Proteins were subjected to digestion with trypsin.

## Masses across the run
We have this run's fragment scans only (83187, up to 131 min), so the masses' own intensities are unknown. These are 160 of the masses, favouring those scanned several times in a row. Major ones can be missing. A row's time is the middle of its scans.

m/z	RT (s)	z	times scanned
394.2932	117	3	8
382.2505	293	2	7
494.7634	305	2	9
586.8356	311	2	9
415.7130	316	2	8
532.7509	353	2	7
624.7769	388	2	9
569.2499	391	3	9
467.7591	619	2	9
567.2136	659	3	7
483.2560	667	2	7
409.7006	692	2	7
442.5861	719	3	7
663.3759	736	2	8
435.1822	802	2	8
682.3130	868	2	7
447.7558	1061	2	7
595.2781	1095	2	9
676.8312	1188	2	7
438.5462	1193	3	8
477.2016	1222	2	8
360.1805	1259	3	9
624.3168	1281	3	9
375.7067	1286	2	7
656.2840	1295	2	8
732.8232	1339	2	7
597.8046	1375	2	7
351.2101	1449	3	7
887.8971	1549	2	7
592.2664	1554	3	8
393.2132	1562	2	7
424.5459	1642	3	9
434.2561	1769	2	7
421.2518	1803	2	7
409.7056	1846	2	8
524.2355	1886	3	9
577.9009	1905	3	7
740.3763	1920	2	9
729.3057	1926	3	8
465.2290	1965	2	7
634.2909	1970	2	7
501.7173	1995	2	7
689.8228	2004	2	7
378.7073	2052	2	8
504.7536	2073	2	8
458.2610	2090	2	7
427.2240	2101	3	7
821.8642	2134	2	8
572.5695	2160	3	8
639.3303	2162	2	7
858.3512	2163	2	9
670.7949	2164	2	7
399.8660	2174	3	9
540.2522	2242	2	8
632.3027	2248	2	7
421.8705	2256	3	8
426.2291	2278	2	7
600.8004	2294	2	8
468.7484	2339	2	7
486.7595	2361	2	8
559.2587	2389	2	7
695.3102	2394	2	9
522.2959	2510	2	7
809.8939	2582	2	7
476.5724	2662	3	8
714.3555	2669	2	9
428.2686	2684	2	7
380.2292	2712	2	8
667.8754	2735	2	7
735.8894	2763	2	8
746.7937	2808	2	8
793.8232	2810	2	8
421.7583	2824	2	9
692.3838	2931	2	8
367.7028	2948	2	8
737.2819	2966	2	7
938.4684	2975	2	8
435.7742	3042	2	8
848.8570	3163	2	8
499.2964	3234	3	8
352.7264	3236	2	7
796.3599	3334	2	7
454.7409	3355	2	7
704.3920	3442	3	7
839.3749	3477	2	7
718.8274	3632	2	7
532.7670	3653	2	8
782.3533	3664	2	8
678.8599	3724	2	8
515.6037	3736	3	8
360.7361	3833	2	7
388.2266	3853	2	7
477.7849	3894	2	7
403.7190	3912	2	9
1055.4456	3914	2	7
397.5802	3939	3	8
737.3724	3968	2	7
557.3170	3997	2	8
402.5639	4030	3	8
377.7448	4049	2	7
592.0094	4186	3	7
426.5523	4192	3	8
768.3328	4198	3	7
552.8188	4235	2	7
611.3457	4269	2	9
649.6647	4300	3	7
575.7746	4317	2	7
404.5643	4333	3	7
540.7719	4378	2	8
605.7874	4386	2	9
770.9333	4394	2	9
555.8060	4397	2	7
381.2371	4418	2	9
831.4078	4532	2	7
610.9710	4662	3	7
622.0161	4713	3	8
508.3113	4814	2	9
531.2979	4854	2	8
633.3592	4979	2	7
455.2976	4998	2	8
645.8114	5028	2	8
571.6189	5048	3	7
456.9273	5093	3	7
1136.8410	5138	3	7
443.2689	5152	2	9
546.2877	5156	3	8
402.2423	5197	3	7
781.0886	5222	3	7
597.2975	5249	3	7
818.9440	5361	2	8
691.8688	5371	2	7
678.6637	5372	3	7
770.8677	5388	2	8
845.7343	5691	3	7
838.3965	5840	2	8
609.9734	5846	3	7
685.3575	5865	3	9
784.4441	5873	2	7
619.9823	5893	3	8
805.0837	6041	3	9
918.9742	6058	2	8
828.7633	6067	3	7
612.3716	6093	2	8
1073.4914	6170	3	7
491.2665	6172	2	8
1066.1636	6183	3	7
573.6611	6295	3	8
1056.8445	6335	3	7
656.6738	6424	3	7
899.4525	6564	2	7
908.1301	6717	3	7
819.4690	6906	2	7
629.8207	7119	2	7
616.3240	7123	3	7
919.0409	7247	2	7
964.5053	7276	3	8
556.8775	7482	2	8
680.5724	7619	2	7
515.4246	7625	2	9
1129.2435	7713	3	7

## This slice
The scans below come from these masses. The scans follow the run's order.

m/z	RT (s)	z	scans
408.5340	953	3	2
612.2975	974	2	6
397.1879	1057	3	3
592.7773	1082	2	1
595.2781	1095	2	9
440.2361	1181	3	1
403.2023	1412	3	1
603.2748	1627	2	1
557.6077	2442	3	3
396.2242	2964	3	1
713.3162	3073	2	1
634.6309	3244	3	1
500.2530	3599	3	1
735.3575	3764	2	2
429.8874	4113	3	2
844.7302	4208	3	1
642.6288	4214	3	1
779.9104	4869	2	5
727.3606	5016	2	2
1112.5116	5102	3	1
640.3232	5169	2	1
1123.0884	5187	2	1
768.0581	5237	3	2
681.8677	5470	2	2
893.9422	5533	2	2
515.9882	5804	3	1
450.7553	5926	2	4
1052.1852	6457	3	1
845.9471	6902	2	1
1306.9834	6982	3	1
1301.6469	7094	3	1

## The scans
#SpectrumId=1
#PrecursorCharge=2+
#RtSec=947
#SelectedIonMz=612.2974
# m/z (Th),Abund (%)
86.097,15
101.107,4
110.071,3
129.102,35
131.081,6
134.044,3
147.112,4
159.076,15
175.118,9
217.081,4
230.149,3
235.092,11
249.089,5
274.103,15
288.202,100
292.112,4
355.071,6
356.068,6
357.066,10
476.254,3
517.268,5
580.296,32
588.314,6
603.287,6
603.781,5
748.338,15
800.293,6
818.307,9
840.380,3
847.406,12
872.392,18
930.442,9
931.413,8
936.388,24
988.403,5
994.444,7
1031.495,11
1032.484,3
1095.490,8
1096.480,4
Identified fragments: y1 = 175.118 | y2 = 288.202 | y5 = 517.268 | y6 = 588.314 | y7 = 748.338 | y8 = 847.406 | y9 = 994.444 | y10 = 1095.490 | b2 = 230.149 | b4 = 476.254 | b9 = 936.388 | y9-CH4SO = 930.442 | y10-CH4SO = 1031.495 | b9-CH4SO = 872.392 | a1 = 101.107 | parent-CH4SO++ = 580.296 | parent-H2O++ = 603.287 | parent-NH3++ = 603.781 | int TM(ox) = 249.089 | L/I immonium = 86.097
Top candidate: KTM(ox)VC(cam)AGGDIR
Est. probability: 99%
Other contenders: none

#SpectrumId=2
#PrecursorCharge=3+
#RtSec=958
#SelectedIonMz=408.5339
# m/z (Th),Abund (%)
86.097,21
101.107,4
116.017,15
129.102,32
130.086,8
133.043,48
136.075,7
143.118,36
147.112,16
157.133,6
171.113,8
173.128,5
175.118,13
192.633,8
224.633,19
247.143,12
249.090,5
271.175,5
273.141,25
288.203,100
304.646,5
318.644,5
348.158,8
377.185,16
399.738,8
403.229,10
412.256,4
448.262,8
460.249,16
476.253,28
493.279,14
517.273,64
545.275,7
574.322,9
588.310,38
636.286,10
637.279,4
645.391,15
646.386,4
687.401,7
The same neutral mass as scan 1, in a different charge state and at about the same time. The peaks in common include that scan's b4, y1, y2, y5 and y6.
Identified fragments: y1 = 175.118 | y2 = 288.203 | y3 = 403.229 | y4 = 460.249 | y5 = 517.273 | y6 = 588.310 | b3 = 377.185 | b4 = 476.253 | b5 = 636.286 | b5++ = 318.644 | y2-NH3 = 271.175 | b4-CH4SO = 412.256 | a1 = 101.107 | a4 = 448.262 | int TM(ox) = 249.090 | int TM(ox)V = 348.158 | L/I immonium = 86.097 | C(cam) immonium = 133.043
Top candidate: KTM(ox)VC(cam)AGGDIR
Est. probability: 99%
Other contenders: none

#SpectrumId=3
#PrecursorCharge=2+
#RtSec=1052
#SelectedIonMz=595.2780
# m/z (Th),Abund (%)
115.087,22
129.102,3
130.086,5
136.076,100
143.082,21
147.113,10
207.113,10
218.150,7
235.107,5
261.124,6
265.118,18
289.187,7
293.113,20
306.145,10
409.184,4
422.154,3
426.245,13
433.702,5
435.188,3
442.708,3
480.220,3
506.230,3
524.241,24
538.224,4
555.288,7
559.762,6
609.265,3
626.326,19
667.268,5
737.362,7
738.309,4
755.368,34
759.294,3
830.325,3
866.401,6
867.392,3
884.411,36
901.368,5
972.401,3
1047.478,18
Identified fragments: y1 = 147.113 | y2 = 218.150 | y3 = 289.187 | y4 = 426.245 | y5 = 555.288 | y6 = 626.326 | y7 = 755.368 | y8 = 884.411 | y8++ = 442.708 | y9 = 1047.478 | y9++ = 524.241 | y10++ = 559.762 | b2 = 143.082 | b3 = 306.145 | b4 = 435.188 | b8 = 901.368 | b9 = 972.401 | y1-H2O = 129.102 | y1-NH3 = 130.086 | y7-H2O = 737.362 | y8-H2O = 866.401 | y8-NH3 = 867.392 | y8-H2O++ = 433.702 | a2 = 115.087 | int AY-CO = 207.113 | int AY = 235.107 | int YE-CO = 265.118 | int YE = 293.113 | int AEHA = 409.184 | int YEE = 422.154 | Y immonium = 136.076
Top candidate: AAYEEAEHAAK
Est. probability: 99%
Other contenders: none

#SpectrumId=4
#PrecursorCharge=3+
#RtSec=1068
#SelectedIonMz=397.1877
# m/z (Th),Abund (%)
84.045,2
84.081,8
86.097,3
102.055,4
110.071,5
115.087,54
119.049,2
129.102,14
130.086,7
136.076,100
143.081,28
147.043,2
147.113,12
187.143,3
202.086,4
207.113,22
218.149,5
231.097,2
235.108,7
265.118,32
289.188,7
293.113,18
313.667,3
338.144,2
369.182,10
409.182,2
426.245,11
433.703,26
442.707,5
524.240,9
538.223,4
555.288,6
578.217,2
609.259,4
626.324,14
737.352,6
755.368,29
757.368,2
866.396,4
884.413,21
The same neutral mass as scan 3, in a different charge state and at about the same time. Shared peaks include that scan's y3, y4, y5, y6, y7, y8, y8++ and y9++.
Identified fragments: y1 = 147.113 | y2 = 218.149 | y3 = 289.188 | y4 = 426.245 | y5 = 555.288 | y6 = 626.324 | y6++ = 313.667 | y7 = 755.368 | y8 = 884.413 | y8++ = 442.707 | y9++ = 524.240 | b2 = 143.081 | y1-H2O = 129.102 | y1-NH3 = 130.086 | y7-H2O = 737.352 | y7-H2O++ = 369.182 | y8-H2O = 866.396 | y8-H2O++ = 433.703 | a2 = 115.087 | int AY-CO = 207.113 | int AY = 235.108 | int YE-CO = 265.118 | int YE = 293.113 | int AEH = 338.144 | int AEHA = 409.182 | E-H2O immonium = 84.045 | K-NH3 immonium = 84.081 | E immonium = 102.055 | H immonium = 110.071 | Y immonium = 136.076
Top candidate: AAYEEAEHAAK
Est. probability: 99%
Other contenders: none

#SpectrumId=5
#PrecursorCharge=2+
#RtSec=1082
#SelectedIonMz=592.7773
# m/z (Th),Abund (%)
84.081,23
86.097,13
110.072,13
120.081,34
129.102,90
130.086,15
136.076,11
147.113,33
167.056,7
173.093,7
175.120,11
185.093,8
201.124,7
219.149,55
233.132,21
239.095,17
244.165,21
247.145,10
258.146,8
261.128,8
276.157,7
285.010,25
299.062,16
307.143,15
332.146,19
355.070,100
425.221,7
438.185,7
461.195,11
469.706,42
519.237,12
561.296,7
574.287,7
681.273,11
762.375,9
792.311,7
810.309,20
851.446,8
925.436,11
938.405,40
Identified fragments: y1 = 147.113 | y2 = 307.143 | y3 = 438.185 | y5 = 681.273 | y6 = 810.309 | y7 = 938.405 | y7++ = 469.706 | y8++ = 519.237 | b2 = 247.145 | y1-H2O = 129.102 | y1-NH3 = 130.086 | y6-H2O = 792.311 | y7-NH3++ = 461.195 | a2 = 219.149 | K-NH3 immonium = 84.081 | F immonium = 120.081
Top candidate: FVKENEMC(cam)K
Est. probability: 99%
Other contenders: none

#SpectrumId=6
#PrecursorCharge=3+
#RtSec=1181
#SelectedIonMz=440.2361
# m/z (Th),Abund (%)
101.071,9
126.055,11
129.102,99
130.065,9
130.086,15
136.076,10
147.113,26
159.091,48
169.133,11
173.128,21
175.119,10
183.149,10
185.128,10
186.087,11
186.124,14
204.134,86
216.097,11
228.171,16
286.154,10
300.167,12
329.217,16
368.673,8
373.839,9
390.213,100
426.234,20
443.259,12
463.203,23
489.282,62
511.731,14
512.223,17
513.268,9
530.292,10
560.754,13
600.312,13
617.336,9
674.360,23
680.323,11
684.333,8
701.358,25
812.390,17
Identified fragments: no ion series assigned
Top candidate: unidentified

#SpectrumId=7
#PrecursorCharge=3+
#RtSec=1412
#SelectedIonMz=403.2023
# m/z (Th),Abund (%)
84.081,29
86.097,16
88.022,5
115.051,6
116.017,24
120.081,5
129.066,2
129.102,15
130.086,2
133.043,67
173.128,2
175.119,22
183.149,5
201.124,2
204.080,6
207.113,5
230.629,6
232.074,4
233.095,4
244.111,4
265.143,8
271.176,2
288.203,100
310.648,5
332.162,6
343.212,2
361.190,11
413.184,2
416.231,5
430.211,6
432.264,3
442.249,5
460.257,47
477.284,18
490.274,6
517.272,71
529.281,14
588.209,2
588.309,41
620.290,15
Compared with scan 2, this peptide measures about 15.99 Da lighter. Recurring here: that scan's y1, y2, y5 and y6. Moved by the same mass, divided by the ion's charge: scan 2's b3 to 361.190, b4 to 460.257, b5 to 620.290, b5++ to 310.648.
Identified fragments: y1 = 175.119 | y2 = 288.203 | y5 = 517.272 | y6 = 588.309 | b3 = 361.190 | b4 = 460.257 | b4++ = 230.629 | b5 = 620.290 | b5++ = 310.648 | y2-NH3 = 271.176 | b4-H2O = 442.249 | a4 = 432.264 | int GG = 115.051 | int AG = 129.066 | int C(cam)A-CO = 204.080 | int C(cam)A = 232.074 | int TM = 233.095 | int TMV = 332.162 | K-NH3 immonium = 84.081 | L/I immonium = 86.097 | C(cam) immonium = 133.043
Top candidate: KTMVC(cam)AGGDIR
Est. probability: 99%
Other contenders: none

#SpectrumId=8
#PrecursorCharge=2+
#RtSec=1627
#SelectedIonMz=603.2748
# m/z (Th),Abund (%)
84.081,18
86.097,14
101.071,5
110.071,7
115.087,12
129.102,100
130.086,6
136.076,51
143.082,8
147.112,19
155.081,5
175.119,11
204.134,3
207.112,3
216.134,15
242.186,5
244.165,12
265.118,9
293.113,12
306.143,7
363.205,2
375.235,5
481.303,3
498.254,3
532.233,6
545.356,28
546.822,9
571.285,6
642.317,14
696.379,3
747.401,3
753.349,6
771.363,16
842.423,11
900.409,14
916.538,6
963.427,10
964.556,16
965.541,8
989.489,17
Compared with scan 3, this peptide measures about 15.99 Da heavier. Shared peaks include that scan's b2, b3 and y1. Shifted by that mass, divided by the ion's charge: scan 3's y5 to 571.285, y6 to 642.317, y7 to 771.363, y8 to 900.409, y9++ to 532.233.
Identified fragments: y1 = 147.112 | y5 = 571.285 | y6 = 642.317 | y7 = 771.363 | y8 = 900.409 | y9++ = 532.233 | b2 = 143.082 | b3 = 306.143 | y1-H2O = 129.102 | y1-NH3 = 130.086 | y7-H2O = 753.349 | a2 = 115.087 | K-NH3 immonium = 84.081 | H immonium = 110.071 | Y immonium = 136.076
Top candidate: AAYEEAEH(ox)AAK
Est. probability: 70%
Other contenders: none

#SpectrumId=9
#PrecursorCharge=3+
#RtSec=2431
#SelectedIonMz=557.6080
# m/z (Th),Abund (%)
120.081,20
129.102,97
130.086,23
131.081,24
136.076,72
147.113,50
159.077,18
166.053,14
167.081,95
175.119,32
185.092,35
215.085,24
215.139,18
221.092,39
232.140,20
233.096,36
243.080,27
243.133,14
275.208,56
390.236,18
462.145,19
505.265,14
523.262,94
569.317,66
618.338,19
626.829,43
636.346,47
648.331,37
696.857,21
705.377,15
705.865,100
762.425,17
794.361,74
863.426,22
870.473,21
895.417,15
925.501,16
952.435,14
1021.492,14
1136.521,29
Identified fragments: y1 = 147.113 | y2 = 275.208 | y3 = 390.236 | y4 = 505.265 | y5 = 618.338 | y9++ = 569.317 | y10++ = 626.829 | y12++ = 705.865 | y1-H2O = 129.102 | y1-NH3 = 130.086 | y12-H2O++ = 696.857 | b2-H2O = 243.080 | a2 = 233.096 | Y immonium = 136.076
Top candidate: EMGTDYRVTIDDKK
Est. probability: 99%
Other contenders: none

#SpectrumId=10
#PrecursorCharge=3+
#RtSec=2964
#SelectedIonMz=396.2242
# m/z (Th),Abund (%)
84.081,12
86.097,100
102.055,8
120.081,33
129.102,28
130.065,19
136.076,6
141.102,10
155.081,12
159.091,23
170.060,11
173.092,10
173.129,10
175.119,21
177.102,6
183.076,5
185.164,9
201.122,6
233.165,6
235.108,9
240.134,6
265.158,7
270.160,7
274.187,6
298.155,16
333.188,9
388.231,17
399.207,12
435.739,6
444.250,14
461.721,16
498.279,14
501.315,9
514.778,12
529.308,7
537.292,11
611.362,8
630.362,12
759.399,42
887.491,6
Identified fragments: y1 = 175.119 | y2 = 274.187 | y3 = 388.231 | y4 = 501.315 | y5 = 630.362 | y6 = 759.399 | y7 = 887.491 | y7++ = 444.250 | y8++ = 537.292 | y7-NH3++ = 435.739 | K-NH3 immonium = 84.081 | L/I immonium = 86.097 | E immonium = 102.055 | W immonium = 159.091
Top candidate: LWKEEINVR
Est. probability: 99%
Other contenders: none

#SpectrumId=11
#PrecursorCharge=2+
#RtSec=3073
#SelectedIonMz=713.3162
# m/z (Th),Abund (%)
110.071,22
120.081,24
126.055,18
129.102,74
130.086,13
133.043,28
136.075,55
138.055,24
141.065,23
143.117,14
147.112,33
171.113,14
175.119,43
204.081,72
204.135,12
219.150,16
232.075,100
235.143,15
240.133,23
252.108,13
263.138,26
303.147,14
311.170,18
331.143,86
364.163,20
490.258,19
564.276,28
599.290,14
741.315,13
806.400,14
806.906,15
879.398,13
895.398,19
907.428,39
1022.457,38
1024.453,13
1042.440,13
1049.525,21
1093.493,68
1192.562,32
Identified fragments: y1 = 175.119 | y4 = 490.258 | y8 = 907.428 | y9 = 1022.457 | y10 = 1093.493 | y11 = 1192.562 | b2 = 232.075 | b3 = 331.143 | a1 = 133.043 | a2 = 204.081 | a3 = 303.147 | int AV-CO = 143.117 | int AV = 171.113
Top candidate: C(cam)AVADSC(cam)AVSLDR isolated at M+2
Est. probability: 90%
Other contenders: none

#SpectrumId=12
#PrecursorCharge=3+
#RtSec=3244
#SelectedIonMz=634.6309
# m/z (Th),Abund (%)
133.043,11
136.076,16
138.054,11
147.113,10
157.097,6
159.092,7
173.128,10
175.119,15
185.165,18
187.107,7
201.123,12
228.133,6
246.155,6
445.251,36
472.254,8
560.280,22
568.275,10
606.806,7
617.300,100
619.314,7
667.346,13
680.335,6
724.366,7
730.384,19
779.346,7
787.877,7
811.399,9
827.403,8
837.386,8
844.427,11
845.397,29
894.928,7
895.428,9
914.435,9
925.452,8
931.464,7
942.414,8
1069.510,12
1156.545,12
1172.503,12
Identified fragments: y1 = 175.119 | y2 = 246.155 | y4 = 445.251 | y5 = 560.280 | y6 = 617.300 | y7 = 730.384 | y8 = 844.427 | y9 = 931.464 | b4 = 568.275 | b5 = 667.346 | b6 = 724.366 | b7 = 811.399 | b10 = 1172.503 | y8-NH3 = 827.403 | y9-NH3 = 914.435 | int VG = 157.097 | int NL = 228.133 | C(cam) immonium = 133.043 | Y immonium = 136.076
Top candidate: KYFEVGSC(cam)SNLGDAQAR
Est. probability: 99%
Other contenders: none

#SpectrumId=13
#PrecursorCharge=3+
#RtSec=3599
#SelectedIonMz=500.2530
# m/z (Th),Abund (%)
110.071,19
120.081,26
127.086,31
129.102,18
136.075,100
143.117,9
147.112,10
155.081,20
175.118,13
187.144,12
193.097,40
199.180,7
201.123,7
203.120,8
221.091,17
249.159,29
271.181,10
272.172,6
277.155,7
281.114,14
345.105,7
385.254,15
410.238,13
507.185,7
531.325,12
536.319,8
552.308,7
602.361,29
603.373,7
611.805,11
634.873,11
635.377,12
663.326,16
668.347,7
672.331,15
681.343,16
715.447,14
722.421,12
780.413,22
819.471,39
Identified fragments: y1 = 147.112 | y4 = 531.325 | y5 = 602.361 | y6 = 715.447 | y10++ = 611.805 | y11++ = 668.347 | b2 = 277.155 | y1-H2O = 129.102 | a2 = 249.159 | int DDN = 345.105 | Y immonium = 136.075
Top candidate: YLDDNYLAVERK
Est. probability: 90%
Other contenders: none

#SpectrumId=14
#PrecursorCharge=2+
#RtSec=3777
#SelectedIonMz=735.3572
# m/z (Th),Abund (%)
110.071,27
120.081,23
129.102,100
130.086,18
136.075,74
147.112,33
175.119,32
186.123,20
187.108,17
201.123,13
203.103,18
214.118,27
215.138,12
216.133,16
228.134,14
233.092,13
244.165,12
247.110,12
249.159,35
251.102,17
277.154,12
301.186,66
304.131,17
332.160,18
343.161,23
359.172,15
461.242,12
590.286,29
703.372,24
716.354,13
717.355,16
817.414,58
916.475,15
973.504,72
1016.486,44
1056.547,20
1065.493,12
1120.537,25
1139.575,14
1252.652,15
Identified fragments: y1 = 175.119 | y4 = 461.242 | y5 = 590.286 | y6 = 703.372 | y7 = 817.414 | y8 = 916.475 | y9 = 973.504 | y10 = 1120.537 | b2 = 251.102 | y10-CH4SO = 1056.547 | b2-H2O = 233.092 | b3-H2O = 332.160 | int VM(ox)G = 304.131 | Y immonium = 136.075
Top candidate: YSVM(ox)GVNIENTAR
Est. probability: 99%
Other contenders: none

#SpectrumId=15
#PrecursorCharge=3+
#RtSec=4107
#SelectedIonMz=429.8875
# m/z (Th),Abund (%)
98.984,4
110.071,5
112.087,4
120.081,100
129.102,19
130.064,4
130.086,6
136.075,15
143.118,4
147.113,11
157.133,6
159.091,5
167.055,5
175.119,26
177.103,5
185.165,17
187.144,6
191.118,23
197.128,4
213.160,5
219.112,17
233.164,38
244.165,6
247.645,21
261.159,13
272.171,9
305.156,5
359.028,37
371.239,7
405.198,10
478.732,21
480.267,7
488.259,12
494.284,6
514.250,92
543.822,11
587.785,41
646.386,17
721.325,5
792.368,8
Identified fragments: y1 = 175.119 | y3 = 494.284 | y3++ = 247.645 | y4++ = 305.156 | y6++ = 405.198 | y7++ = 478.732 | y8++ = 514.250 | y9++ = 587.785 | b2 = 261.159 | y5-NH3 = 721.325 | y6-NH3 = 792.368 | a2 = 233.164 | int FA-CO = 191.118 | int FA = 219.112 | R-NH3 immonium = 112.087 | F immonium = 120.081 | Y immonium = 136.075
Top candidate: LFAFAEDYRR
Est. probability: 99%
Other contenders: none

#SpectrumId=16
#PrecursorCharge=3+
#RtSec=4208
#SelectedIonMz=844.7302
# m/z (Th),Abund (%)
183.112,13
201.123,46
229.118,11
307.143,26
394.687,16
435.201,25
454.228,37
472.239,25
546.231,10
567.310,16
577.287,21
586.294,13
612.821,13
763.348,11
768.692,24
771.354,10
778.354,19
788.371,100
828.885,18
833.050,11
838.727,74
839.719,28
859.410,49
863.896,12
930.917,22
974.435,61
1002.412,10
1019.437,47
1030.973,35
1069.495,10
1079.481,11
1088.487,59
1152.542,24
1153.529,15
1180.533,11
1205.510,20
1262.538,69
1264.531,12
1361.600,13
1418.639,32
Identified fragments: y2 = 307.143 | y4 = 435.201 | y7 = 788.371 | y7++ = 394.687 | y8 = 859.410 | y9 = 1019.437 | y10 = 1205.510 | y11 = 1262.538 | y12 = 1361.600 | y13 = 1418.639 | y14++ = 778.354 | y17++ = 930.917 | y18++ = 974.435 | y19++ = 1030.973 | y20++ = 1088.487 | y21++ = 1152.542 | y21+++ = 768.692 | b2 = 229.118 | b4 = 472.239 | b11++ = 586.294 | y5-NH3 = 546.231 | y7-NH3 = 771.354 | y9-NH3 = 1002.412 | y20-H2O++ = 1079.481 | b4-H2O = 454.228 | b5-H2O = 567.310 | b11-H2O++ = 577.287 | b16-H2O++ = 863.896 | b20-NH3++ = 1069.495 | a2 = 201.123 | parent-H2O+++ = 838.727
Top candidate: EVKDISGFTHGVGWC(cam)APQQGAC(cam)K
Est. probability: 99%
Other contenders: none

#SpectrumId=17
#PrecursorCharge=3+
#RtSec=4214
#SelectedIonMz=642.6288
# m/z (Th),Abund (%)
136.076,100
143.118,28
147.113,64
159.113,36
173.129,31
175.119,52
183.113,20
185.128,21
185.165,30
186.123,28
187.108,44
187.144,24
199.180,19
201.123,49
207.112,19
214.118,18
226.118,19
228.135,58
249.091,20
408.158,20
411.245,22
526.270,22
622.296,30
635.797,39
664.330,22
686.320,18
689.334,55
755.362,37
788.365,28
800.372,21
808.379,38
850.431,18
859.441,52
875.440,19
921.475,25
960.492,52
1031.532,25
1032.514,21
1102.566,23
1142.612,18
Identified fragments: y1 = 175.119 | y3 = 411.245 | y4 = 526.270 | y5 = 689.334 | y7 = 859.441 | y8 = 960.492 | y9 = 1031.532 | y10 = 1102.566 | y13++ = 755.362 | b2 = 187.108 | a2 = 159.113 | int PYM(ox) = 408.158 | Y immonium = 136.076
Top candidate: VSDDPYM(ox)AATGIYDVHR
Est. probability: 99%
Other contenders: none

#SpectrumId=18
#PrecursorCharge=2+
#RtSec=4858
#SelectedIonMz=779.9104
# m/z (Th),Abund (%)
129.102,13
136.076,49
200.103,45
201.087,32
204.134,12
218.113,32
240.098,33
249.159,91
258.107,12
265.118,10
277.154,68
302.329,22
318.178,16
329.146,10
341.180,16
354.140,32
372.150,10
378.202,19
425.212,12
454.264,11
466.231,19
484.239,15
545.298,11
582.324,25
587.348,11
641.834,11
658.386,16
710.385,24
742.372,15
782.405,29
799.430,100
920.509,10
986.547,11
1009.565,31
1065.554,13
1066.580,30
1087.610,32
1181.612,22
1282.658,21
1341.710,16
Identified fragments: no ion series assigned
Top candidate: no reliable match

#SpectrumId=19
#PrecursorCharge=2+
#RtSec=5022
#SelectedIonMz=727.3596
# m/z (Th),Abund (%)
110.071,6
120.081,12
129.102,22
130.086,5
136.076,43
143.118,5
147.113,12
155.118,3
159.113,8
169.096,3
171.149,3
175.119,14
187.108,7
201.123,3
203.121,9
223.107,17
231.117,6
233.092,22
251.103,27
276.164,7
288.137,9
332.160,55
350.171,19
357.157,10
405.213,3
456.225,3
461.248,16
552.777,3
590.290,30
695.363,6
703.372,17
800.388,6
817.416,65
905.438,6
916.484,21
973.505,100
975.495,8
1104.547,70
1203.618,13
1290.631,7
Against scan 14, this peptide measures about 16.00 Da lighter. The peaks in common include scan 14's b2, y1, y4, y5, y6, y7, y8 and y9. Shifted by that mass: that scan's y10 to 1104.547.
Identified fragments: y1 = 175.119 | y4 = 461.248 | y5 = 590.290 | y6 = 703.372 | y7 = 817.416 | y8 = 916.484 | y9 = 973.505 | y10 = 1104.547 | y10++ = 552.777 | y11 = 1203.618 | b2 = 251.103 | b3 = 350.171 | y7-NH3 = 800.388 | b2-H2O = 233.092 | b3-H2O = 332.160 | a2 = 223.107 | int SV-CO = 159.113 | int SV-H2O = 169.096 | int SV = 187.108 | int VM-CO = 203.121 | int VM = 231.117 | int VMG = 288.137 | Y immonium = 136.076
Top candidate: YSVMGVNIENTAR
Est. probability: 99%
Other contenders: none

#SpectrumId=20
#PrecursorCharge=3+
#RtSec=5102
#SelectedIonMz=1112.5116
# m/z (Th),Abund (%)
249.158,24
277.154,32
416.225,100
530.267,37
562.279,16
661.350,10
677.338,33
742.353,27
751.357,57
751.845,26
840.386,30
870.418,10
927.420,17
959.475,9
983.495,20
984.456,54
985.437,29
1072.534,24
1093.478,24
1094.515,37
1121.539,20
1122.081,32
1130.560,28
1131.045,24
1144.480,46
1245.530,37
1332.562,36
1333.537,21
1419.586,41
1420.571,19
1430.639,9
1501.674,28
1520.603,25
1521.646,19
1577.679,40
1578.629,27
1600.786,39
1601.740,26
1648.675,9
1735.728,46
Identified fragments: y4 = 416.225 | y5 = 530.267 | y6 = 677.338 | y7 = 840.386 | y8 = 927.420 | y9 = 984.456 | y10 = 1144.480 | y11 = 1245.530 | y12 = 1332.562 | y13 = 1419.586 | y15 = 1577.679 | y16 = 1648.675 | y17 = 1735.728 | b2 = 277.154 | b5 = 562.279 | b6 = 661.350 | b14++ = 751.357 | b15 = 1600.786 | y30-NH3++ = 1521.646 | b14-H2O++ = 742.353 | a2 = 249.158
Top candidate: IYVDAVINHM(ox)SGNAVSAGTSSTC(cam)GSYFNPGSR
Est. probability: 99%
Other contenders: none

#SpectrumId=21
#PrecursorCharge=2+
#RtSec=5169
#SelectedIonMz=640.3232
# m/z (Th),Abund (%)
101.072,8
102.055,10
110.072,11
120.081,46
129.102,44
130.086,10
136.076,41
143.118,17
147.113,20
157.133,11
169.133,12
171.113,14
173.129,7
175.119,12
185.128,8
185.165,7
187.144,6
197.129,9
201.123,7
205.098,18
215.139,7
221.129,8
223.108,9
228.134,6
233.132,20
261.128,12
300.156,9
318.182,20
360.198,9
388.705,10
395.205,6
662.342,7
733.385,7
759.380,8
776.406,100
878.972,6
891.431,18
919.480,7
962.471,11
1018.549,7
Identified fragments: y1 = 175.119 | y3 = 395.205 | y7 = 776.406 | y7++ = 388.705 | y8 = 891.431 | y9 = 962.471 | b2 = 205.098 | b3 = 318.182 | y7-NH3 = 759.380 | int GL-CO = 143.118 | int LA-CO = 157.133 | int GL = 171.113 | int LA = 185.128 | int NI = 228.134 | int LAD = 300.156 | F immonium = 120.081 | Y immonium = 136.076
Top candidate: FGLADPGNIYGR
Est. probability: 99%
Other contenders: none

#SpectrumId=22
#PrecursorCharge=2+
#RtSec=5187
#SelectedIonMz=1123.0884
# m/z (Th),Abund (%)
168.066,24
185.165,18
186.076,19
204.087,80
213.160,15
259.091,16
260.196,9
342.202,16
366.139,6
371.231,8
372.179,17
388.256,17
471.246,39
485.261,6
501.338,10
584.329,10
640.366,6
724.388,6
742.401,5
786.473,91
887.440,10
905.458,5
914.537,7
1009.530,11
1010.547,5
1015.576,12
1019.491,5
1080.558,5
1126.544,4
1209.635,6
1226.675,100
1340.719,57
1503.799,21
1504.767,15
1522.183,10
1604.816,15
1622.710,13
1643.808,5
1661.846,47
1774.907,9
Identified fragments: y2 = 260.196 | y3 = 388.256 | y4 = 501.338 | y7 = 786.473 | y8 = 914.537 | y9 = 1015.576 | y11 = 1226.675 | y12 = 1340.719 | y13 = 1503.799 | y14 = 1604.816 | y15 = 1661.846 | y16 = 1774.907 | b2 = 213.160 | b3 = 342.202 | b4 = 471.246 | b5 = 584.329 | b7 = 742.401 | b8 = 905.458 | b9 = 1019.491 | b15 = 1643.808 | y3-NH3 = 371.231 | y11-NH3 = 1209.635 | b7-H2O = 724.388 | b8-H2O = 887.440 | a2 = 185.165 | int EE = 259.091 | int IEE = 372.179 | int IEEI = 485.261 | int PSTIQI = 640.366
Top candidate: VIEEIGTYNPNTQPSTIQIK
Est. probability: 99%
Other contenders: none

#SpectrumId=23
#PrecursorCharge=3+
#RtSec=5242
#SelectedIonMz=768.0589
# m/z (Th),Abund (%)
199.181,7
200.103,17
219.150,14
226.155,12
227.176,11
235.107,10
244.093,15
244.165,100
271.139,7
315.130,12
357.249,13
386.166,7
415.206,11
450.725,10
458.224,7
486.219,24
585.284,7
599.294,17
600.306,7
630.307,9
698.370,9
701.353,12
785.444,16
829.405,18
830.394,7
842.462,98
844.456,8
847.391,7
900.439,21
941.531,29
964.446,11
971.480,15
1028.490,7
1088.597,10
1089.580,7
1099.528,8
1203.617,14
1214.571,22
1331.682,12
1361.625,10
Identified fragments: y2 = 244.165 | y3 = 357.249 | y7 = 785.444 | y8 = 842.462 | y9 = 941.531 | y10 = 1088.597 | y11 = 1203.617 | y13 = 1331.682 | b6 = 630.307 | b7 = 701.353 | b8 = 829.405 | b8++ = 415.206 | b9 = 900.439 | b9++ = 450.725 | b10 = 971.480 | b11 = 1028.490 | b12 = 1099.528 | b13 = 1214.571 | b14 = 1361.625 | y2-H2O = 226.155 | b20-H2O++ = 964.446 | int LI-CO = 199.181 | int AQ = 200.103 | int LI = 227.176 | int GAD = 244.093 | int AQA = 271.139 | int AGAD = 315.130
Top candidate: GTKVDEAQAAGADFVGGEELIPK
Est. probability: 99%
Other contenders: none

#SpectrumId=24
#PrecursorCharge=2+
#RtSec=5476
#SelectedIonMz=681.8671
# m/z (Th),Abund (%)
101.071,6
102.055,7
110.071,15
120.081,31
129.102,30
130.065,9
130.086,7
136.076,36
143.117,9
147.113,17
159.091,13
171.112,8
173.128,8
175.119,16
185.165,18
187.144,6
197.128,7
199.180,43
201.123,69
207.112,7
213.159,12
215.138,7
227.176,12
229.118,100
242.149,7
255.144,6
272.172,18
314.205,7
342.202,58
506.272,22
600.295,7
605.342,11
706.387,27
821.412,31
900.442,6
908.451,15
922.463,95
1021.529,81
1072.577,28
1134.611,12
Identified fragments: y1 = 175.119 | y2 = 272.172 | y4 = 506.272 | y5 = 605.342 | y6 = 706.387 | y7 = 821.412 | y8 = 922.463 | y9 = 1021.529 | y10 = 1134.611 | b2 = 229.118 | b3 = 342.202 | y2-NH3 = 255.144 | a2 = 201.123 | a3 = 314.205 | int IV-CO = 185.165 | int LI-CO = 199.180 | int IV = 213.159 | int LI = 227.176 | Y immonium = 136.076
Top candidate: DLIVTDTVYAPR
Est. probability: 99%
Other contenders: none

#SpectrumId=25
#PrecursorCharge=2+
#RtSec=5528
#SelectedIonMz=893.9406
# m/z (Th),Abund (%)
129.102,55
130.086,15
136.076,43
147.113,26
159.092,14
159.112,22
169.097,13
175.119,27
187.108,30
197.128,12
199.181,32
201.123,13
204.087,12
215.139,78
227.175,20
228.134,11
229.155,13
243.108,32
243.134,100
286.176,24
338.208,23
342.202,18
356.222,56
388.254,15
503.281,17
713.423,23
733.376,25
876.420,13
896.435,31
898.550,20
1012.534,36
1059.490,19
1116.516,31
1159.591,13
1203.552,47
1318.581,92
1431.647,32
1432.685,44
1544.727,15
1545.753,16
Identified fragments: y1 = 147.113 | y3 = 388.254 | y4 = 503.281 | y6 = 733.376 | y7 = 896.435 | y8 = 1059.490 | y9 = 1116.516 | y10 = 1203.552 | y11 = 1318.581 | y12 = 1431.647 | y13 = 1544.727 | b2 = 243.134 | b3 = 356.222 | y1-H2O = 129.102 | y1-NH3 = 130.086 | b3-H2O = 338.208 | a2 = 215.139 | int IL-CO = 199.181 | int IL = 227.175 | int LID = 342.202 | Y immonium = 136.076
Top candidate: EILIDSGYYTEDQIK
Est. probability: 98%
Other contenders: none

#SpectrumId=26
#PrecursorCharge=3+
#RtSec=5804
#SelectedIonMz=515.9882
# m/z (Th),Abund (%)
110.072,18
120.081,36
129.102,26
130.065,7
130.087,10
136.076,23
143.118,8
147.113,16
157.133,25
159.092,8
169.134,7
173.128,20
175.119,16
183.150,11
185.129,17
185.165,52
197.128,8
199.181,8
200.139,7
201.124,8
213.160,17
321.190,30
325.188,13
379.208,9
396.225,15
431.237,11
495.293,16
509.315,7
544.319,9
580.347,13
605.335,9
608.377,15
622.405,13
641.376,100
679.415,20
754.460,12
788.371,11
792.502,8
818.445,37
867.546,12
Identified fragments: y1 = 175.119 | y3 = 431.237 | y4 = 544.319 | y5 = 641.376 | y5++ = 321.190 | y6 = 754.460 | y7 = 867.546 | b2 = 185.129 | b5 = 509.315 | b6 = 580.347 | b7 = 679.415 | b8 = 792.502 | a2 = 157.133 | int PVQ = 325.188 | int APVQ = 396.225 | int PVQAV = 495.293 | int PVQAVI = 608.377
Top candidate: IAPVQAVIIPIQQR
Est. probability: 99%
Other contenders: none

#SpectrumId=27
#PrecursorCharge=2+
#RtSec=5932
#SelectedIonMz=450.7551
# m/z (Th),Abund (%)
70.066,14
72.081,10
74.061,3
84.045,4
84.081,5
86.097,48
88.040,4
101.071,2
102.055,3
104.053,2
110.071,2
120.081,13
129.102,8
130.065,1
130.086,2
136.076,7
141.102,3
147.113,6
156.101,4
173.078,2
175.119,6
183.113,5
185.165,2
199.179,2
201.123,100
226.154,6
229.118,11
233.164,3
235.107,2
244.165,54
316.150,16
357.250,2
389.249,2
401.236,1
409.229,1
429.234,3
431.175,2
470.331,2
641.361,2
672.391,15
Identified fragments: y1 = 147.113 | y2 = 244.165 | y3 = 357.250 | y4 = 470.331 | y6 = 672.391 | b2 = 229.118 | b3 = 316.150 | b4 = 431.175 | y1-H2O = 129.102 | y1-NH3 = 130.086 | y2-H2O = 226.154 | a1 = 88.040 | a2 = 201.123 | int ISDL = 429.234 | P immonium = 70.066 | K-NH3 immonium = 84.081 | L/I immonium = 86.097
Top candidate: DISDLIPK
Est. probability: 99%
Other contenders: none

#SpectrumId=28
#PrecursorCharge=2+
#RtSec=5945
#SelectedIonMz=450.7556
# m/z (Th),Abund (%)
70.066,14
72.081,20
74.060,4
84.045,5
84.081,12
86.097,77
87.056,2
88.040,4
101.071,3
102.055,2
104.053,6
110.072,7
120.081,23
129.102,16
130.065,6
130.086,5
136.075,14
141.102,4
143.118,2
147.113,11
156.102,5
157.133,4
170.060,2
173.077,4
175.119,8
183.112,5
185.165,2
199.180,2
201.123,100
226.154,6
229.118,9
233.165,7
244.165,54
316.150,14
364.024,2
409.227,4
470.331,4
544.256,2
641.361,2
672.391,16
Same precursor as scan 27 and at about the same time. Recurring here: that scan's b2, b3, y1, y2, y4 and y6.
Identified fragments: y1 = 147.113 | y2 = 244.165 | y4 = 470.331 | y6 = 672.391 | b2 = 229.118 | b3 = 316.150 | b5 = 544.256 | y1-H2O = 129.102 | y1-NH3 = 130.086 | y2-H2O = 226.154 | a1 = 88.040 | a2 = 201.123 | P immonium = 70.066 | K-NH3 immonium = 84.081 | L/I immonium = 86.097
Top candidate: DISDLIPK
Est. probability: 98%
Other contenders: none

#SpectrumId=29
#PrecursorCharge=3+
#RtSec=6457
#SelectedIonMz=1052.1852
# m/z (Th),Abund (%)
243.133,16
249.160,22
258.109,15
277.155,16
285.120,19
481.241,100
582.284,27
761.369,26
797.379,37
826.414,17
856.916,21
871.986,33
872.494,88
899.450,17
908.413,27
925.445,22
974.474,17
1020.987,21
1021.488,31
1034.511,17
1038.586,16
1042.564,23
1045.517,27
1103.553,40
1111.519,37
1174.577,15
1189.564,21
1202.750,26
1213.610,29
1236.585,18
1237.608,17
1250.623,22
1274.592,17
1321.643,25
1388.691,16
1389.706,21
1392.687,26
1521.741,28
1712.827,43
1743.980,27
Identified fragments: no ion series assigned
Top candidate: no reliable match

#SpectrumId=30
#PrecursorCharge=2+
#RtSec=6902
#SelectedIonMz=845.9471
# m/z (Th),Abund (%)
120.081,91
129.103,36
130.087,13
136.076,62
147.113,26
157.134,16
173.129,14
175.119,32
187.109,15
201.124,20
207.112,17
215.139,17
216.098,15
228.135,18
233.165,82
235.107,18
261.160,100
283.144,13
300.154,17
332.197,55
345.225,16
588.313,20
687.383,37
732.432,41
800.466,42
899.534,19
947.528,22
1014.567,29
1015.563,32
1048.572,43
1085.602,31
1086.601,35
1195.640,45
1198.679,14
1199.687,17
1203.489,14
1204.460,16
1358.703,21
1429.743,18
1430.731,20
Identified fragments: y1 = 147.113 | y6 = 732.432 | y8 = 947.528 | y9 = 1048.572 | y10 = 1195.640 | y11 = 1358.703 | y12 = 1429.743 | b2 = 261.160 | b3 = 332.197 | y1-H2O = 129.103 | y1-NH3 = 130.087 | a2 = 233.165 | int AY-CO = 207.112 | int TN = 216.098 | int AY = 235.107 | F immonium = 120.081 | Y immonium = 136.076
Top candidate: FLAYFTTNPFDILK isolated at M+1
Est. probability: 99%
Other contenders: none

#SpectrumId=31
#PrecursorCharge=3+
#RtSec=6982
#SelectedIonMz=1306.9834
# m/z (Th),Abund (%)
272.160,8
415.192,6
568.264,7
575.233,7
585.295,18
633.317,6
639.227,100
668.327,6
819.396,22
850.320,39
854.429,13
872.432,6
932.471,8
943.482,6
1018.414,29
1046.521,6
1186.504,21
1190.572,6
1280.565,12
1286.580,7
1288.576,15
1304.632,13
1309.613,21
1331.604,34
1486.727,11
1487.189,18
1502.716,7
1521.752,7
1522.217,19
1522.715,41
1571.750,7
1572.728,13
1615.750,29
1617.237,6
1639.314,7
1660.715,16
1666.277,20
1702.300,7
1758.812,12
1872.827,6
Identified fragments: y6 = 639.227 | y8 = 850.320 | y10 = 1018.414 | y12 = 1186.504 | b3 = 272.160 | b6 = 585.295 | b9 = 872.432 | b10 = 943.482 | b6-NH3 = 568.264 | b7-H2O = 668.327 | b9-H2O = 854.429 | int QNAT = 415.192
Top candidate: SALQNATSVASTLLTTEAVVSTIKEDTPAPAPNP(ox)GMGMM isolated at M+1
Est. probability: 20%
Other contenders: SALQNATSVASTLLTTEAVVSTIKEDTPAPAPNPGM(ox)GMM isolated at M+1, probability 15%; SALQNATSVASTLLTTEAVVSTIKEDTPAPAPNPGMGM(ox)M isolated at M+1, probability 15%; SALQNATSVASTLLTTEAVVSTIKEDTPAPAPNPGMGMM(ox) isolated at M+1, probability 10%
These differ only in where the modification sits.

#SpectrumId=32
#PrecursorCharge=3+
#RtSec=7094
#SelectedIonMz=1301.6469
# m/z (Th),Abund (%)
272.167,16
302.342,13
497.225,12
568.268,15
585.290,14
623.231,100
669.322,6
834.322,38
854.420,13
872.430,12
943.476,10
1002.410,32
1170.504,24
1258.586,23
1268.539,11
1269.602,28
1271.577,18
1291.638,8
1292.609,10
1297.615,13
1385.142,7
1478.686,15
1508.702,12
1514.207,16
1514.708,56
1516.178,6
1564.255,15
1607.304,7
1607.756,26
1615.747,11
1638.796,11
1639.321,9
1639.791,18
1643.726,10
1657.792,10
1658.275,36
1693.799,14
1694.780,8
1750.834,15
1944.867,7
Identified fragments: y6 = 623.231 | y8 = 834.322 | y10 = 1002.410 | y12 = 1170.504 | y13 = 1271.577 | y16 = 1643.726 | y19 = 1944.867 | b6 = 585.290 | b9 = 872.430 | b10 = 943.476 | b5-NH3 = 497.225 | b6-NH3 = 568.268 | b7-NH3 = 669.322 | b9-H2O = 854.420
Top candidate: SALQNATSVASTLLTTEAVVSTIKEDTPAPAPNPGMGMM isolated at M+1
Est. probability: 90%
Other contenders: none

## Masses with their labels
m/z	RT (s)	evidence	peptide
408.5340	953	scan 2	KTM(ox)VC(cam)AGGDIR
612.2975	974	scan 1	KTM(ox)VC(cam)AGGDIR
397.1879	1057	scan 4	AAYEEAEHAAK
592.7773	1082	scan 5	FVKENEMC(cam)K
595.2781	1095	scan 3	AAYEEAEHAAK
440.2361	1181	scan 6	unknown
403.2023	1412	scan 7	KTMVC(cam)AGGDIR
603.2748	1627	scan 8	AAYEEAEH(ox)AAK (uncertain)
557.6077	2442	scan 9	EMGTDYRVTIDDKK
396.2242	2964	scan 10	LWKEEINVR
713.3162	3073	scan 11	C(cam)AVADSC(cam)AVSLDR isolated at M+2
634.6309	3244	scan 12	KYFEVGSC(cam)SNLGDAQAR
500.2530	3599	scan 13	YLDDNYLAVERK
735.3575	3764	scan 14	YSVM(ox)GVNIENTAR
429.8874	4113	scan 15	LFAFAEDYRR
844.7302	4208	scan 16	EVKDISGFTHGVGWC(cam)APQQGAC(cam)K
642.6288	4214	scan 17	VSDDPYM(ox)AATGIYDVHR
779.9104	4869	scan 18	unknown
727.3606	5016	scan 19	YSVMGVNIENTAR
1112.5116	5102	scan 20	IYVDAVINHM(ox)SGNAVSAGTSSTC(cam)GSYFNPGSR
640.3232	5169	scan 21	FGLADPGNIYGR
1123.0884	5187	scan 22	VIEEIGTYNPNTQPSTIQIK
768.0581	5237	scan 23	GTKVDEAQAAGADFVGGEELIPK
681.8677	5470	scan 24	DLIVTDTVYAPR
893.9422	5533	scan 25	EILIDSGYYTEDQIK
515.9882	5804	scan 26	IAPVQAVIIPIQQR
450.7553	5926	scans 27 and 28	DISDLIPK
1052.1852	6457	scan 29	unknown
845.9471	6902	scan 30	FLAYFTTNPFDILK isolated at M+1
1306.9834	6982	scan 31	SALQNATSVASTLLTTEAVVSTIKEDTPAPAPNP(ox)GMGMM isolated at M+1 (only a guess)
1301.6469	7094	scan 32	SALQNATSVASTLLTTEAVVSTIKEDTPAPAPNPGMGMM isolated at M+1